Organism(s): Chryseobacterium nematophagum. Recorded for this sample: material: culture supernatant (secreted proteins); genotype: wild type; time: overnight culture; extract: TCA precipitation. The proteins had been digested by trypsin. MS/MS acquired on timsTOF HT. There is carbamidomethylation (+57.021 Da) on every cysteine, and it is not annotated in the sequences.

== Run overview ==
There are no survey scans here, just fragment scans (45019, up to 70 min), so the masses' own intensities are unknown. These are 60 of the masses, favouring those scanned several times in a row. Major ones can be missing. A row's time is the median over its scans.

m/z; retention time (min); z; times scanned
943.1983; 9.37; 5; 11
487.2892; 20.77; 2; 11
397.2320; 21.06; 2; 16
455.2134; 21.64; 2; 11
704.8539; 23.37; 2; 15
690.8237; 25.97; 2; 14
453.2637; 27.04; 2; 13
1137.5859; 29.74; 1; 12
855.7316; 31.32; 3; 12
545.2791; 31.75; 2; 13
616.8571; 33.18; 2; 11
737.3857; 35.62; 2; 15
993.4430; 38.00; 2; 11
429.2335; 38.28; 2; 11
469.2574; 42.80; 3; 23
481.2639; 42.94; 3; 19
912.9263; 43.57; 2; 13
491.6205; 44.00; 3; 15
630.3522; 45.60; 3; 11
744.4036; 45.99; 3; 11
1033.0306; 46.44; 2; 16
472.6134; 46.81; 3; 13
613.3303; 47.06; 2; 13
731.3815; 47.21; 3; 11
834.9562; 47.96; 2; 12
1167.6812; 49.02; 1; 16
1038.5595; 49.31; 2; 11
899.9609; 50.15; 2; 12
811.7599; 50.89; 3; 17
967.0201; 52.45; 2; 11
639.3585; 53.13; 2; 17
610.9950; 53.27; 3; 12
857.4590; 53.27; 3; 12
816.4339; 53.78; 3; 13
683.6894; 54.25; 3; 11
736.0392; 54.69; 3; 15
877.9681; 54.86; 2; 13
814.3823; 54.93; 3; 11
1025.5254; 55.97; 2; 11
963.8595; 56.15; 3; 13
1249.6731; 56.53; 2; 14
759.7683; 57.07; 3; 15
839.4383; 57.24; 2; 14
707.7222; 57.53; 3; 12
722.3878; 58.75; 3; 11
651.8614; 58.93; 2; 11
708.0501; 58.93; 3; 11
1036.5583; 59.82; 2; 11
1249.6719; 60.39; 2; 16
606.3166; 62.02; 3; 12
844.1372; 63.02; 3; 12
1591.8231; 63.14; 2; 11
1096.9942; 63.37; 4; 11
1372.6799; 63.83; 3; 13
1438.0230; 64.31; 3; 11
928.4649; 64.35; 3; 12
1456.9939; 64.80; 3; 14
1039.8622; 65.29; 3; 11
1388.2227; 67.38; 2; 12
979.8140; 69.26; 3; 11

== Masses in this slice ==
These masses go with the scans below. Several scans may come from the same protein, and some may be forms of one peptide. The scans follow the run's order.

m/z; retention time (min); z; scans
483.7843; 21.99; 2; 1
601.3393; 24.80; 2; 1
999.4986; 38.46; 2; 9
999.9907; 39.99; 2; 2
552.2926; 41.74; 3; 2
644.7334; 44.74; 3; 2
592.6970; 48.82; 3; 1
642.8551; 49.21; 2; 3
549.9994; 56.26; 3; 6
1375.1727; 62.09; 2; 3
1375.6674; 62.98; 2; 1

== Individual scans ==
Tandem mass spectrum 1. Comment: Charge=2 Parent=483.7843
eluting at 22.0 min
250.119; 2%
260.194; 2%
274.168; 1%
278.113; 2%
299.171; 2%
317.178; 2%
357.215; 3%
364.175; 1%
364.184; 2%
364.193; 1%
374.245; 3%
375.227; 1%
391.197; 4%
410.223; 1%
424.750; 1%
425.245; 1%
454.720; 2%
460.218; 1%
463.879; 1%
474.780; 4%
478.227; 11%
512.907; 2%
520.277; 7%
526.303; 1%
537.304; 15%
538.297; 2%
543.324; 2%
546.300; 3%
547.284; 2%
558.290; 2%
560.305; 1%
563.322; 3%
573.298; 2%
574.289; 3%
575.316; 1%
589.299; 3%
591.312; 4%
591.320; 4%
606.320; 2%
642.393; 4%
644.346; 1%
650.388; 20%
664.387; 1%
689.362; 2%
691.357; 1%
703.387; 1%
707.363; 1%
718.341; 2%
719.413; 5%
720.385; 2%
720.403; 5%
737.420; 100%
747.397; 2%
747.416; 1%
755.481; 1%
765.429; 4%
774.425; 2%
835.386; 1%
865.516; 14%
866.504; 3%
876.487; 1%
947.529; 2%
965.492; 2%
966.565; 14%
Assignment: TKSIYNLK
Est. probability: 99%
Labelled peaks:
250.119; 2% "YN-CO internal"
260.194; 2% "y2"
274.168; 1% "unassigned"
278.113; 2% "YN internal"
299.171; 2% "b3-H2O"
317.178; 2% "b3"
357.215; 3% "y3-NH3"
364.175; 1% "unassigned"
364.184; 2% "unassigned"
364.193; 1% "unassigned"
374.245; 3% "y3"
375.227; 1% "unassigned"
391.197; 4% "IYN internal"
410.223; 1% "unassigned"
424.750; 1% "y7-NH3^2"
425.245; 1% "unassigned"
454.720; 2% "unassigned"
460.218; 1% "unassigned"
463.879; 1% "unassigned"
474.780; 4% "precursor-H2O^2"
478.227; 11% "SIYN internal"
512.907; 2% "unassigned"
520.277; 7% "y4-NH3"
526.303; 1% "unassigned"
537.304; 15% "y4"
538.297; 2% "unassigned"
543.324; 2% "unassigned"
546.300; 3% "unassigned"
547.284; 2% "unassigned"
558.290; 2% "unassigned"
560.305; 1% "unassigned"
563.322; 3% "unassigned"
573.298; 2% "unassigned"
574.289; 3% "unassigned"
575.316; 1% "b5-H2O"
589.299; 3% "unassigned"
591.312; 4% "unassigned"
591.320; 4% "unassigned"
606.320; 2% "unassigned"
642.393; 4% "unassigned"
644.346; 1% "unassigned"
650.388; 20% "y5"
664.387; 1% "unassigned"
689.362; 2% "b6-H2O"
691.357; 1% "unassigned"
703.387; 1% "unassigned"
707.363; 1% "b6"
718.341; 2% "unassigned"
719.413; 5% "y6-H2O"
720.385; 2% "y6-NH3"
720.403; 5% "unassigned"
737.420; 100% "y6"
747.397; 2% "unassigned"
747.416; 1% "unassigned"
755.481; 1% "unassigned"
765.429; 4% "unassigned"
774.425; 2% "unassigned"
835.386; 1% "unassigned"
865.516; 14% "y7"
866.504; 3% "unassigned"
876.487; 1% "unassigned"
947.529; 2% "unassigned"
965.492; 2% "unassigned"
966.565; 14% "precursor"

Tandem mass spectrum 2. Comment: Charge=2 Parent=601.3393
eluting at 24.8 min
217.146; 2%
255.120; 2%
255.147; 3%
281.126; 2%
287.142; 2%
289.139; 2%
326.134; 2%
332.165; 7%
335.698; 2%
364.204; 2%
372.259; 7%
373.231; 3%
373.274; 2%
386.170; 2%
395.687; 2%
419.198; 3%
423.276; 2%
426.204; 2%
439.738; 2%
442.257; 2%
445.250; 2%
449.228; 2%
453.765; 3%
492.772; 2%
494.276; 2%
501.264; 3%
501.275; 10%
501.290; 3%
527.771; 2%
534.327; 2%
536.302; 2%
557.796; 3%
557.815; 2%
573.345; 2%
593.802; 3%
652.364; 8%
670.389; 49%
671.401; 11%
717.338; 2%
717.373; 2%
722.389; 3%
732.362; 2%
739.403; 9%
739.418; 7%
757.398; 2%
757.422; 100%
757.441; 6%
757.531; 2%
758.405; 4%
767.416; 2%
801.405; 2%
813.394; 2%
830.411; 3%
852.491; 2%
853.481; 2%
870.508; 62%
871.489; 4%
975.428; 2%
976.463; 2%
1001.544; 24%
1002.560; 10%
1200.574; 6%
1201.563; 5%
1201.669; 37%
Assignment: SLMLSPNSPKK
Est. probability: 99%
Labelled peaks:
217.146; 2% "unassigned"
255.120; 2% "unassigned"
255.147; 3% "unassigned"
281.126; 2% "unassigned"
287.142; 2% "unassigned"
289.139; 2% "unassigned"
326.134; 2% "unassigned"
332.165; 7% "b3"
335.698; 2% "y6^2"
364.204; 2% "unassigned"
372.259; 7% "y3"
373.231; 3% "unassigned"
373.274; 2% "unassigned"
386.170; 2% "SPNS internal"
395.687; 2% "unassigned"
419.198; 3% "unassigned"
423.276; 2% "unassigned"
426.204; 2% "unassigned"
439.738; 2% "unassigned"
442.257; 2% "unassigned"
445.250; 2% "b4"
449.228; 2% "unassigned"
453.765; 3% "unassigned"
492.772; 2% "y9-NH3^2"
494.276; 2% "unassigned"
501.264; 3% "unassigned"
501.275; 10% "y9^2"
501.290; 3% "unassigned"
527.771; 2% "unassigned"
534.327; 2% "unassigned"
536.302; 2% "unassigned"
557.796; 3% "unassigned"
557.815; 2% "y10^2"
573.345; 2% "y5"
593.802; 3% "unassigned"
652.364; 8% "unassigned"
670.389; 49% "y6"
671.401; 11% "unassigned"
717.338; 2% "unassigned"
717.373; 2% "unassigned"
722.389; 3% "unassigned"
732.362; 2% "unassigned"
739.403; 9% "y7-H2O"
739.418; 7% "unassigned"
757.398; 2% "unassigned"
757.422; 100% "y7"
757.441; 6% "unassigned"
757.531; 2% "unassigned"
758.405; 4% "unassigned"
767.416; 2% "unassigned"
801.405; 2% "unassigned"
813.394; 2% "b8-NH3"
830.411; 3% "b8"
852.491; 2% "y8-H2O"
853.481; 2% "y8-NH3"
870.508; 62% "y8"
871.489; 4% "unassigned"
975.428; 2% "unassigned"
976.463; 2% "unassigned"
1001.544; 24% "y9"
1002.560; 10% "unassigned"
1200.574; 6% "unassigned"
1201.563; 5% "unassigned"
1201.669; 37% "precursor"

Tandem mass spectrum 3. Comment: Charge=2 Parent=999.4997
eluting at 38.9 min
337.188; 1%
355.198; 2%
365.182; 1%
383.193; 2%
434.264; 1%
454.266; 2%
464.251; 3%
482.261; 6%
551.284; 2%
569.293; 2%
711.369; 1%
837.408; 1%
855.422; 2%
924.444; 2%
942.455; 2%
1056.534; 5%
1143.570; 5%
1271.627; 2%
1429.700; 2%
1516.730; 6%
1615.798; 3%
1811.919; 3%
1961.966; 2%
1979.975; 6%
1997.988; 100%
Assignment: EGPVVSGTQSPFTNYSVTK
Est. probability: 99%
Labelled peaks:
337.188; 1% "unassigned"
355.198; 2% "a4"
365.182; 1% "b4-H2O"
383.193; 2% "b4"
434.264; 1% "y4"
454.266; 2% "a5"
464.251; 3% "b5-H2O"
482.261; 6% "b5"
551.284; 2% "b6-H2O"
569.293; 2% "b6"
711.369; 1% "y6"
837.408; 1% "b9-H2O"
855.422; 2% "b9"
924.444; 2% "b10-H2O"
942.455; 2% "b10"
1056.534; 5% "y9"
1143.570; 5% "y10"
1271.627; 2% "y11"
1429.700; 2% "y13"
1516.730; 6% "y14"
1615.798; 3% "y15"
1811.919; 3% "y17"
1961.966; 2% "unassigned"
1979.975; 6% "unassigned"
1997.988; 100% "precursor"

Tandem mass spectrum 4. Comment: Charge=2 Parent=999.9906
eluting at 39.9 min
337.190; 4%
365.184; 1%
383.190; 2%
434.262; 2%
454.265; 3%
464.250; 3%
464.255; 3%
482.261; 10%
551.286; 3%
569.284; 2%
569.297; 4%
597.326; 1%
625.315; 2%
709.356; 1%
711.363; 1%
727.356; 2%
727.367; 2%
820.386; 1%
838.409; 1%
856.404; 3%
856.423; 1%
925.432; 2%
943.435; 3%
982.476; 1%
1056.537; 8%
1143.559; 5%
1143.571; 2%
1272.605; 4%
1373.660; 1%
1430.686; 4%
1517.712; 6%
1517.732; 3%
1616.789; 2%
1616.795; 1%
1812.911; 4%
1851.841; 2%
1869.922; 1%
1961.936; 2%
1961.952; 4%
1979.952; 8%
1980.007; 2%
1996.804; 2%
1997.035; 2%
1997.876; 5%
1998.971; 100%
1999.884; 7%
Relative to scan 3, this peptide measures about 0.98 Da heavier. Recurring here: that scan's b4, b5, b6, y4, y6, y9 and y10. Shifted by that mass: scan 3's b9 to 856.404, b10 to 943.435, y11 to 1272.605, y13 to 1430.686, y14 to 1517.712.
Assignment: EGPVVSGTQ[+0.9840]SPFTNYSVTK
Est. probability: 99%
Labelled peaks:
337.190; 4% "unassigned"
365.184; 1% "b4-H2O"
383.190; 2% "b4"
434.262; 2% "y4"
454.265; 3% "a5"
464.250; 3% "b5-H2O"
464.255; 3% "unassigned"
482.261; 10% "b5"
551.286; 3% "b6-H2O"
569.284; 2% "unassigned"
569.297; 4% "b6"
597.326; 1% "y5"
625.315; 2% "unassigned"
709.356; 1% "b8-H2O"
711.363; 1% "y6"
727.356; 2% "unassigned"
727.367; 2% "b8"
820.386; 1% "unassigned"
838.409; 1% "unassigned"
856.404; 3% "b9"
856.423; 1% "unassigned"
925.432; 2% "b10-H2O"
943.435; 3% "b10"
982.476; 1% "unassigned"
1056.537; 8% "y9"
1143.559; 5% "unassigned"
1143.571; 2% "y10"
1272.605; 4% "y11"
1373.660; 1% "y12"
1430.686; 4% "y13"
1517.712; 6% "y14"
1517.732; 3% "unassigned"
1616.789; 2% "y15"
1616.795; 1% "unassigned"
1812.911; 4% "y17"
1851.841; 2% "unassigned"
1869.922; 1% "y18"
1961.936; 2% "unassigned"
1961.952; 4% "unassigned"
1979.952; 8% "unassigned"
1980.007; 2% "unassigned"
1996.804; 2% "unassigned"
1997.035; 2% "unassigned"
1997.876; 5% "unassigned"
1998.971; 100% "precursor"
1999.884; 7% "unassigned"

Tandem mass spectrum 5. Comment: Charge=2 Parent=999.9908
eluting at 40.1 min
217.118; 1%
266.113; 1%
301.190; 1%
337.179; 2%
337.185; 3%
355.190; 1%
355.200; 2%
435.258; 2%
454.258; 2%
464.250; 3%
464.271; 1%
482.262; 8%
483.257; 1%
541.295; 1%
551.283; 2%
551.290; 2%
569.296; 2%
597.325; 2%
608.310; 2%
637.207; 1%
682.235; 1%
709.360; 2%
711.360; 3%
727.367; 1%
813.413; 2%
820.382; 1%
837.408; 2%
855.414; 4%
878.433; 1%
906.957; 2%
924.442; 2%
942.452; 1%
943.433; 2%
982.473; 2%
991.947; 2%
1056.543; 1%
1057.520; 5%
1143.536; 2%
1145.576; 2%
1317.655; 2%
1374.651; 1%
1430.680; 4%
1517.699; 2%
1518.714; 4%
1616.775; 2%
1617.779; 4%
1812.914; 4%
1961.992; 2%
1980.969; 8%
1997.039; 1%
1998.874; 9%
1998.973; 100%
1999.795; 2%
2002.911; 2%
The same precursor as scan 4 and at about the same time. A modification may sit on another residue here, which would move the fragments between the two sites. The peaks in common include that scan's b5, b6, b8, y5, y13, y14, y15 and y17.
Assignment: EGPVVSGTQSPFTN[+0.9840]YSVTK
Est. probability: 85%
Labelled peaks:
217.118; 1% "unassigned"
266.113; 1% "b3-H2O"
301.190; 1% "unassigned"
337.179; 2% "unassigned"
337.185; 3% "unassigned"
355.190; 1% "unassigned"
355.200; 2% "unassigned"
435.258; 2% "unassigned"
454.258; 2% "unassigned"
464.250; 3% "b5-H2O"
464.271; 1% "unassigned"
482.262; 8% "b5"
483.257; 1% "unassigned"
541.295; 1% "a6"
551.283; 2% "b6-H2O"
551.290; 2% "unassigned"
569.296; 2% "b6"
597.325; 2% "y5"
608.310; 2% "b7-H2O"
637.207; 1% "unassigned"
682.235; 1% "unassigned"
709.360; 2% "b8-H2O"
711.360; 3% "unassigned"
727.367; 1% "b8"
813.413; 2% "y7"
820.382; 1% "unassigned"
837.408; 2% "b9-H2O"
855.414; 4% "b9"
878.433; 1% "unassigned"
906.957; 2% "y17^2"
924.442; 2% "b10-H2O"
942.452; 1% "b10"
943.433; 2% "y8-NH3"
982.473; 2% "unassigned"
991.947; 2% "unassigned"
1056.543; 1% "unassigned"
1057.520; 5% "y9"
1143.536; 2% "unassigned"
1145.576; 2% "unassigned"
1317.655; 2% "unassigned"
1374.651; 1% "unassigned"
1430.680; 4% "y13"
1517.699; 2% "y14"
1518.714; 4% "unassigned"
1616.775; 2% "y15"
1617.779; 4% "unassigned"
1812.914; 4% "y17"
1961.992; 2% "unassigned"
1980.969; 8% "unassigned"
1997.039; 1% "unassigned"
1998.874; 9% "unassigned"
1998.973; 100% "precursor"
1999.795; 2% "unassigned"
2002.911; 2% "unassigned"

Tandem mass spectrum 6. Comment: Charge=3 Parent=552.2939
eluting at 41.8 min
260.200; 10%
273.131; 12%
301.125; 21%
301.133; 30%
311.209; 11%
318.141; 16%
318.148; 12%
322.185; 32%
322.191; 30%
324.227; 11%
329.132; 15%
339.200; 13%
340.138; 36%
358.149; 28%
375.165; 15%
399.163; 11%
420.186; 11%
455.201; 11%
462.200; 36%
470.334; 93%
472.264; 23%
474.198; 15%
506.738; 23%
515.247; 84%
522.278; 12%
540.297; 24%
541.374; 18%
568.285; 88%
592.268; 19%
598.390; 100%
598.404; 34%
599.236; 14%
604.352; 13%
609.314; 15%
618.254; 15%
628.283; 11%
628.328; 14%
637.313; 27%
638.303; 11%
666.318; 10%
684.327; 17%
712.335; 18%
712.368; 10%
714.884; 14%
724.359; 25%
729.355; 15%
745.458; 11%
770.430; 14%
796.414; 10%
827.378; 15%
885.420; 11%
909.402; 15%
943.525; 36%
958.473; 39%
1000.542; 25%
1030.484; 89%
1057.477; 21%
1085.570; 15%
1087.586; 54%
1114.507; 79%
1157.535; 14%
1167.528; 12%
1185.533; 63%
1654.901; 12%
Assignment: HYGPLSGDT[-18.0106]FGAPIIK
Est. probability: 85%
Other possibilities: HYGPLSGD[-18.0106]TFGAPIIK (5%)
The site of the modification is ambiguous.
Labelled peaks (first sequence):
260.200; 10% "y2"
273.131; 12% "a2"
301.125; 21% "unassigned"
301.133; 30% "b2"
311.209; 11% "unassigned"
318.141; 16% "unassigned"
318.148; 12% "unassigned"
322.185; 32% "unassigned"
322.191; 30% "unassigned"
324.227; 11% "PII internal"
329.132; 15% "unassigned"
339.200; 13% "GAPI internal"
340.138; 36% "b3-H2O"
358.149; 28% "b3"
375.165; 15% "unassigned"
399.163; 11% "unassigned"
420.186; 11% "unassigned"
455.201; 11% "b4"
462.200; 36% "unassigned"
470.334; 93% "y4"
472.264; 23% "y9^2"
474.198; 15% "unassigned"
506.738; 23% "unassigned"
515.247; 84% "unassigned"
522.278; 12% "unassigned"
540.297; 24% "a5"
541.374; 18% "y5"
568.285; 88% "b5"
592.268; 19% "unassigned"
598.390; 100% "y6"
598.404; 34% "unassigned"
599.236; 14% "unassigned"
604.352; 13% "unassigned"
609.314; 15% "unassigned"
618.254; 15% "unassigned"
628.283; 11% "unassigned"
628.328; 14% "unassigned"
637.313; 27% "b6-H2O"
638.303; 11% "unassigned"
666.318; 10% "unassigned"
684.327; 17% "unassigned"
712.335; 18% "b7"
712.368; 10% "unassigned"
714.884; 14% "unassigned"
724.359; 25% "unassigned"
729.355; 15% "unassigned"
745.458; 11% "y7"
770.430; 14% "unassigned"
796.414; 10% "unassigned"
827.378; 15% "b8"
885.420; 11% "unassigned"
909.402; 15% "unassigned"
943.525; 36% "y9"
958.473; 39% "unassigned"
1000.542; 25% "y10"
1030.484; 89% "unassigned"
1057.477; 21% "b10"
1085.570; 15% "unassigned"
1087.586; 54% "y11"
1114.507; 79% "b11"
1157.535; 14% "a12"
1167.528; 12% "b12-H2O"
1185.533; 63% "b12"
1654.901; 12% "unassigned"

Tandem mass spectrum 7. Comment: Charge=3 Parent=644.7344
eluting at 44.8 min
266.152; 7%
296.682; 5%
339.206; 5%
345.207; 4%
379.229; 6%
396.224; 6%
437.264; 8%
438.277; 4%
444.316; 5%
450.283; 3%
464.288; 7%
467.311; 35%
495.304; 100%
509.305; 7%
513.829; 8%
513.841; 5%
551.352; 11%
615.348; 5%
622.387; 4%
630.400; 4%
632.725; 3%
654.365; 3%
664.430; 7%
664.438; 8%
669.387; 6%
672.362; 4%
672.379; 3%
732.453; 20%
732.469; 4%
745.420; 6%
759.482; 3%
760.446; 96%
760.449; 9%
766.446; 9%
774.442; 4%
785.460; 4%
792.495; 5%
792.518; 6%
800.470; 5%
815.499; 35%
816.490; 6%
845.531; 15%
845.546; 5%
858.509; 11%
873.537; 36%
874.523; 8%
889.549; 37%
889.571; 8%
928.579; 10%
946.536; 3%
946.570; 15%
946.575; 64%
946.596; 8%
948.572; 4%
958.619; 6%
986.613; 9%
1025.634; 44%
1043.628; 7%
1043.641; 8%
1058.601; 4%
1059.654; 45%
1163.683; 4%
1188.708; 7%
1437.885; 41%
Assignment: RGAPIPPAILGPQLLYKK
Est. probability: 99%
Labelled peaks:
266.152; 7% "unassigned"
296.682; 5% "b6^2"
339.206; 5% "unassigned"
345.207; 4% "b7^2"
379.229; 6% "unassigned"
396.224; 6% "LGPQ internal"
437.264; 8% "b9^2"
438.277; 4% "y3"
444.316; 5% "unassigned"
450.283; 3% "unassigned"
464.288; 7% "unassigned"
467.311; 35% "a5"
495.304; 100% "b5"
509.305; 7% "unassigned"
513.829; 8% "unassigned"
513.841; 5% "unassigned"
551.352; 11% "y4"
615.348; 5% "PQLLY internal"
622.387; 4% "y11^2"
630.400; 4% "unassigned"
632.725; 3% "unassigned"
654.365; 3% "unassigned"
664.430; 7% "unassigned"
664.438; 8% "y5"
669.387; 6% "unassigned"
672.362; 4% "unassigned"
672.379; 3% "b7-NH3"
732.453; 20% "a8"
732.469; 4% "unassigned"
745.420; 6% "unassigned"
759.482; 3% "unassigned"
760.446; 96% "b8"
760.449; 9% "unassigned"
766.446; 9% "unassigned"
774.442; 4% "unassigned"
785.460; 4% "unassigned"
792.495; 5% "y6"
792.518; 6% "unassigned"
800.470; 5% "unassigned"
815.499; 35% "unassigned"
816.490; 6% "unassigned"
845.531; 15% "a9"
845.546; 5% "unassigned"
858.509; 11% "unassigned"
873.537; 36% "b9"
874.523; 8% "unassigned"
889.549; 37% "y7"
889.571; 8% "unassigned"
928.579; 10% "unassigned"
946.536; 3% "unassigned"
946.570; 15% "y8"
946.575; 64% "unassigned"
946.596; 8% "unassigned"
948.572; 4% "unassigned"
958.619; 6% "a10"
986.613; 9% "b10"
1025.634; 44% "b11-H2O"
1043.628; 7% "unassigned"
1043.641; 8% "b11"
1058.601; 4% "unassigned"
1059.654; 45% "y9"
1163.683; 4% "unassigned"
1188.708; 7% "unassigned"
1437.885; 41% "y13"

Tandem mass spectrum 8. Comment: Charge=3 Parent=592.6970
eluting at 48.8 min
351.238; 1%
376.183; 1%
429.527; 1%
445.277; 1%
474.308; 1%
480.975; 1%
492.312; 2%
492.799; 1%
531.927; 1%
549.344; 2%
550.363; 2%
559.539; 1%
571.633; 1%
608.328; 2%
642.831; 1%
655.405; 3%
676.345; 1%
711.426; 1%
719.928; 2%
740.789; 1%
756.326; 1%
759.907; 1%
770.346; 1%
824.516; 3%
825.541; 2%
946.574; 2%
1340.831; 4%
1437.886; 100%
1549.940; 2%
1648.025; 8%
Assignment: GAPIPPAILGPQLLYKK
Est. probability: 90%
Labelled peaks:
351.238; 1% "unassigned"
376.183; 1% "unassigned"
429.527; 1% "unassigned"
445.277; 1% "y7^2"
474.308; 1% "unassigned"
480.975; 1% "unassigned"
492.312; 2% "unassigned"
492.799; 1% "unassigned"
531.927; 1% "unassigned"
549.344; 2% "PPAILG internal"
550.363; 2% "unassigned"
559.539; 1% "unassigned"
571.633; 1% "unassigned"
608.328; 2% "unassigned"
642.831; 1% "unassigned"
655.405; 3% "unassigned"
676.345; 1% "unassigned"
711.426; 1% "unassigned"
719.928; 2% "unassigned"
740.789; 1% "unassigned"
756.326; 1% "unassigned"
759.907; 1% "unassigned"
770.346; 1% "unassigned"
824.516; 3% "y15^2"
825.541; 2% "unassigned"
946.574; 2% "y8"
1340.831; 4% "y12"
1437.886; 100% "y13"
1549.940; 2% "unassigned"
1648.025; 8% "y15"

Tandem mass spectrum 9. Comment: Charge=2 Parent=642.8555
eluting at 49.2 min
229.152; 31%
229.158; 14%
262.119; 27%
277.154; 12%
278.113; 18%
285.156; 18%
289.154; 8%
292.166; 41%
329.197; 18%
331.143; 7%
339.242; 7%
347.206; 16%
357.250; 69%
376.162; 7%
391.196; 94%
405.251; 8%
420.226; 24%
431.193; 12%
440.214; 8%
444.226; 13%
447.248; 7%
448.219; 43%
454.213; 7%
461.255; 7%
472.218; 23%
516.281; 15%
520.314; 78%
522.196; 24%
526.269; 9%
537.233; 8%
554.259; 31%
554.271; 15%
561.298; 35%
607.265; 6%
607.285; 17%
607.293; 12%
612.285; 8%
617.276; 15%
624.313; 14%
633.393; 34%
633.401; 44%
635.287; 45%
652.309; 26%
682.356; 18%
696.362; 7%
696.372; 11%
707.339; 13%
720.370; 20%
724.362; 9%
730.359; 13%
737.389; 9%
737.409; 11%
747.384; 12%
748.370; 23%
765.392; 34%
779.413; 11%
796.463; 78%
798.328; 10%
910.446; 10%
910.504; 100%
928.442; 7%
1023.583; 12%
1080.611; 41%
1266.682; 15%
Assignment: GFGINYIYKPL
Est. probability: 99%
Labelled peaks:
229.152; 31% "y2"
229.158; 14% "unassigned"
262.119; 27% "b3"
277.154; 12% "YI internal"
278.113; 18% "NY internal"
285.156; 18% "GIN internal"
289.154; 8% "unassigned"
292.166; 41% "YK internal"
329.197; 18% "unassigned"
331.143; 7% "unassigned"
339.242; 7% "y3-H2O"
347.206; 16% "unassigned"
357.250; 69% "y3"
376.162; 7% "unassigned"
391.196; 94% "INY internal"
405.251; 8% "IYK internal"
420.226; 24% "unassigned"
431.193; 12% "unassigned"
440.214; 8% "unassigned"
444.226; 13% "unassigned"
447.248; 7% "unassigned"
448.219; 43% "GINY internal"
454.213; 7% "unassigned"
461.255; 7% "unassigned"
472.218; 23% "b5-NH3"
516.281; 15% "unassigned"
520.314; 78% "y4"
522.196; 24% "unassigned"
526.269; 9% "unassigned"
537.233; 8% "unassigned"
554.259; 31% "NYIY internal"
554.271; 15% "unassigned"
561.298; 35% "unassigned"
607.265; 6% "unassigned"
607.285; 17% "unassigned"
607.293; 12% "unassigned"
612.285; 8% "unassigned"
617.276; 15% "unassigned"
624.313; 14% "a6"
633.393; 34% "unassigned"
633.401; 44% "y5"
635.287; 45% "b6-NH3"
652.309; 26% "b6"
682.356; 18% "unassigned"
696.362; 7% "unassigned"
696.372; 11% "unassigned"
707.339; 13% "unassigned"
720.370; 20% "unassigned"
724.362; 9% "unassigned"
730.359; 13% "unassigned"
737.389; 9% "unassigned"
737.409; 11% "unassigned"
747.384; 12% "b7-H2O"
748.370; 23% "b7-NH3"
765.392; 34% "b7"
779.413; 11% "unassigned"
796.463; 78% "y6"
798.328; 10% "unassigned"
910.446; 10% "b8-H2O"
910.504; 100% "y7"
928.442; 7% "unassigned"
1023.583; 12% "y8"
1080.611; 41% "y9"
1266.682; 15% "unassigned"

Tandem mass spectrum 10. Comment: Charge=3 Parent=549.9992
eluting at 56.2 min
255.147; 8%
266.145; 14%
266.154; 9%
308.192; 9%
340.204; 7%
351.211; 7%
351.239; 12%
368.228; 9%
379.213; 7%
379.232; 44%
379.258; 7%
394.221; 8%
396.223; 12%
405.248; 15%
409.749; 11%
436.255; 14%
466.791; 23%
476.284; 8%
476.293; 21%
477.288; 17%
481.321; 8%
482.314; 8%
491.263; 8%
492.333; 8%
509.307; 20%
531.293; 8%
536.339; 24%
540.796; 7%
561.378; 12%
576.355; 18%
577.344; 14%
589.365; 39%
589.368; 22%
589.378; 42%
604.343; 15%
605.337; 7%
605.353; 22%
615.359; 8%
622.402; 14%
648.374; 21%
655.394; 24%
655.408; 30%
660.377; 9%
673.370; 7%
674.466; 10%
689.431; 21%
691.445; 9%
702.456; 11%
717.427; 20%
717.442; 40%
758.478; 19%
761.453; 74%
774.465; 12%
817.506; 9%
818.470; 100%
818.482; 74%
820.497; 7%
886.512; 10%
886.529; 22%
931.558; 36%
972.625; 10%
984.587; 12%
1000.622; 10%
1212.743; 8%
Assignment: GAPIPPAILGPQLLYK
Est. probability: 99%
Labelled peaks:
255.147; 8% "unassigned"
266.145; 14% "unassigned"
266.154; 9% "unassigned"
308.192; 9% "unassigned"
340.204; 7% "unassigned"
351.211; 7% "unassigned"
351.239; 12% "unassigned"
368.228; 9% "unassigned"
379.213; 7% "unassigned"
379.232; 44% "APIP internal"
379.258; 7% "unassigned"
394.221; 8% "unassigned"
396.223; 12% "LGPQ internal"
405.248; 15% "y3-H2O"
409.749; 11% "unassigned"
436.255; 14% "b5"
466.791; 23% "unassigned"
476.284; 8% "PIPPA internal"
476.293; 21% "unassigned"
477.288; 17% "unassigned"
481.321; 8% "unassigned"
482.314; 8% "unassigned"
491.263; 8% "unassigned"
492.333; 8% "unassigned"
509.307; 20% "unassigned"
531.293; 8% "unassigned"
536.339; 24% "y4"
540.796; 7% "unassigned"
561.378; 12% "unassigned"
576.355; 18% "unassigned"
577.344; 14% "unassigned"
589.365; 39% "unassigned"
589.368; 22% "PIPPAI internal"
589.378; 42% "unassigned"
604.343; 15% "b7"
605.337; 7% "unassigned"
605.353; 22% "unassigned"
615.359; 8% "unassigned"
622.402; 14% "unassigned"
648.374; 21% "unassigned"
655.394; 24% "y12^2"
655.408; 30% "unassigned"
660.377; 9% "unassigned"
673.370; 7% "unassigned"
674.466; 10% "unassigned"
689.431; 21% "a8"
691.445; 9% "unassigned"
702.456; 11% "unassigned"
717.427; 20% "b8"
717.442; 40% "unassigned"
758.478; 19% "unassigned"
761.453; 74% "y6"
774.465; 12% "unassigned"
817.506; 9% "unassigned"
818.470; 100% "unassigned"
818.482; 74% "y7"
820.497; 7% "unassigned"
886.512; 10% "unassigned"
886.529; 22% "unassigned"
931.558; 36% "y8"
972.625; 10% "unassigned"
984.587; 12% "b11"
1000.622; 10% "unassigned"
1212.743; 8% "y11"

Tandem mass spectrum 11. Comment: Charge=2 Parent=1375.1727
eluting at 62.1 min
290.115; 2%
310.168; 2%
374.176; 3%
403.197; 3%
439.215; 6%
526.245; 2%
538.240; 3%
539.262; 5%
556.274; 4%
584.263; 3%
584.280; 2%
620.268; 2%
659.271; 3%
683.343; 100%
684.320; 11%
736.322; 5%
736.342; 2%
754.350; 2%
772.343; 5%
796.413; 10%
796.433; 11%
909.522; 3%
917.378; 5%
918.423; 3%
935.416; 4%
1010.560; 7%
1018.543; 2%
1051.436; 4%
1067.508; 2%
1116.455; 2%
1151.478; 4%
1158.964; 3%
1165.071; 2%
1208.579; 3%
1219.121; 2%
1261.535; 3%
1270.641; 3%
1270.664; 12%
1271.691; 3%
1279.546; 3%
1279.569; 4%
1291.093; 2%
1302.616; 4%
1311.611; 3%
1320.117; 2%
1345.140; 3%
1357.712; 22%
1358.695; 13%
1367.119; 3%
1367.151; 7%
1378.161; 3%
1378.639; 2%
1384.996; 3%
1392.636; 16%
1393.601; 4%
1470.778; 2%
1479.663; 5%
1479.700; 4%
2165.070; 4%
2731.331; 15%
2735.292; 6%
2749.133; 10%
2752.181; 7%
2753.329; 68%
Assignment: LGYSYTSYDTQISPYTLLPFEYK
Est. probability: 99%
Labelled peaks:
290.115; 2% "unassigned"
310.168; 2% "unassigned"
374.176; 3% "unassigned"
403.197; 3% "b4-H2O"
439.215; 6% "y3"
526.245; 2% "unassigned"
538.240; 3% "unassigned"
539.262; 5% "unassigned"
556.274; 4% "a5"
584.263; 3% "b5"
584.280; 2% "unassigned"
620.268; 2% "unassigned"
659.271; 3% "unassigned"
683.343; 100% "y5"
684.320; 11% "unassigned"
736.322; 5% "unassigned"
736.342; 2% "unassigned"
754.350; 2% "b7-H2O"
772.343; 5% "b7"
796.413; 10% "unassigned"
796.433; 11% "y6"
909.522; 3% "y7"
917.378; 5% "unassigned"
918.423; 3% "unassigned"
935.416; 4% "b8"
1010.560; 7% "y8"
1018.543; 2% "unassigned"
1051.436; 4% "unassigned"
1067.508; 2% "unassigned"
1116.455; 2% "unassigned"
1151.478; 4% "b10"
1158.964; 3% "unassigned"
1165.071; 2% "y19^2"
1208.579; 3% "y20^2"
1219.121; 2% "unassigned"
1261.535; 3% "b11-H2O"
1270.641; 3% "unassigned"
1270.664; 12% "y10"
1271.691; 3% "unassigned"
1279.546; 3% "b11"
1279.569; 4% "unassigned"
1291.093; 2% "unassigned"
1302.616; 4% "unassigned"
1311.611; 3% "unassigned"
1320.117; 2% "unassigned"
1345.140; 3% "unassigned"
1357.712; 22% "y11"
1358.695; 13% "unassigned"
1367.119; 3% "unassigned"
1367.151; 7% "unassigned"
1378.161; 3% "unassigned"
1378.639; 2% "unassigned"
1384.996; 3% "unassigned"
1392.636; 16% "b12"
1393.601; 4% "unassigned"
1470.778; 2% "y12"
1479.663; 5% "b13"
1479.700; 4% "unassigned"
2165.070; 4% "unassigned"
2731.331; 15% "unassigned"
2735.292; 6% "unassigned"
2749.133; 10% "unassigned"
2752.181; 7% "unassigned"
2753.329; 68% "unassigned"

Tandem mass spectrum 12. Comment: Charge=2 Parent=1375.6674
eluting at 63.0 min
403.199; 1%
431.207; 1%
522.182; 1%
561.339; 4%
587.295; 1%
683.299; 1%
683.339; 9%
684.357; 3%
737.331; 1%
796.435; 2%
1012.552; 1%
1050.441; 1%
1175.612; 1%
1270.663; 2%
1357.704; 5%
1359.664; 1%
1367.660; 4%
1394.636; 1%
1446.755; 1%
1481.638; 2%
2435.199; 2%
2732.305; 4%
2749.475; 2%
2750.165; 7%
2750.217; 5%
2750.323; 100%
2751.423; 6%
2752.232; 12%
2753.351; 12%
Assignment: LGYSYTSYDTQISPYTLLPFEYK picked at isotope +1
Est. probability: 55%
Other possibilities: LGYSYTSYDTQ[+0.9840]ISPYTLLPFEYK (5%)
Deamidation and a 13C precursor both add about 1 Da.
Labelled peaks (first sequence):
403.199; 1% "b4-H2O"
431.207; 1% "unassigned"
522.182; 1% "unassigned"
561.339; 4% "unassigned"
587.295; 1% "unassigned"
683.299; 1% "unassigned"
683.339; 9% "y5"
684.357; 3% "unassigned"
737.331; 1% "unassigned"
796.435; 2% "unassigned"
1012.552; 1% "unassigned"
1050.441; 1% "b9"
1175.612; 1% "unassigned"
1270.663; 2% "y10"
1357.704; 5% "y11"
1359.664; 1% "unassigned"
1367.660; 4% "unassigned"
1394.636; 1% "unassigned"
1446.755; 1% "unassigned"
1481.638; 2% "unassigned"
2435.199; 2% "unassigned"
2732.305; 4% "unassigned"
2749.475; 2% "unassigned"
2750.165; 7% "unassigned"
2750.217; 5% "unassigned"
2750.323; 100% "unassigned"
2751.423; 6% "unassigned"
2752.232; 12% "unassigned"
2753.351; 12% "unassigned"

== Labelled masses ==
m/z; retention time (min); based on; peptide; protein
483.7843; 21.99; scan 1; TKSIYNLK; Uncharacterized protein (A0A3M7LFZ5)
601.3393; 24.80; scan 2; SLMLSPNSPKK; Uncharacterized protein (A0A3M7LFZ5)
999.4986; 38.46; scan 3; EGPVVSGTQSPFTNYSVTK; Uncharacterized protein (A0A3M7LFZ5)
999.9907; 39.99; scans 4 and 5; EGPVVSGTQ[+0.9840]SPFTNYSVTK; Uncharacterized protein (A0A3M7LFZ5)
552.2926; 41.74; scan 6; HYGPLSGDT[-18.0106]FGAPIIK (site uncertain); Uncharacterized protein (A0A3M7LFZ5)
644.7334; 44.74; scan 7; RGAPIPPAILGPQLLYKK; Uncharacterized protein (A0A3M7LFZ5)
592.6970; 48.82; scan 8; GAPIPPAILGPQLLYKK; Uncharacterized protein (A0A3M7LFZ5)
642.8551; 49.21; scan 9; GFGINYIYKPL; Uncharacterized protein (A0A3M7LFZ5)
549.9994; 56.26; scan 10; GAPIPPAILGPQLLYK; Uncharacterized protein (A0A3M7LFZ5)
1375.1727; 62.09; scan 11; LGYSYTSYDTQISPYTLLPFEYK; Uncharacterized protein (A0A3M7LFZ5)
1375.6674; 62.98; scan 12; LGYSYTSYDTQISPYTLLPFEYK picked at isotope +1 (uncertain); Uncharacterized protein (A0A3M7LFZ5), if the peptide is right

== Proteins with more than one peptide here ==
- Scans 1, 2, 3, 4, 5, 6, 7, 8, 9, 10 and 11: 9 peptides of Uncharacterized protein (D1632_03385, A0A3M7LFZ5). These scans cover residues 134-159, 174-192, 206-244, 258-268 and 299-309 of its 309 residues. Scan 12 may belong here too.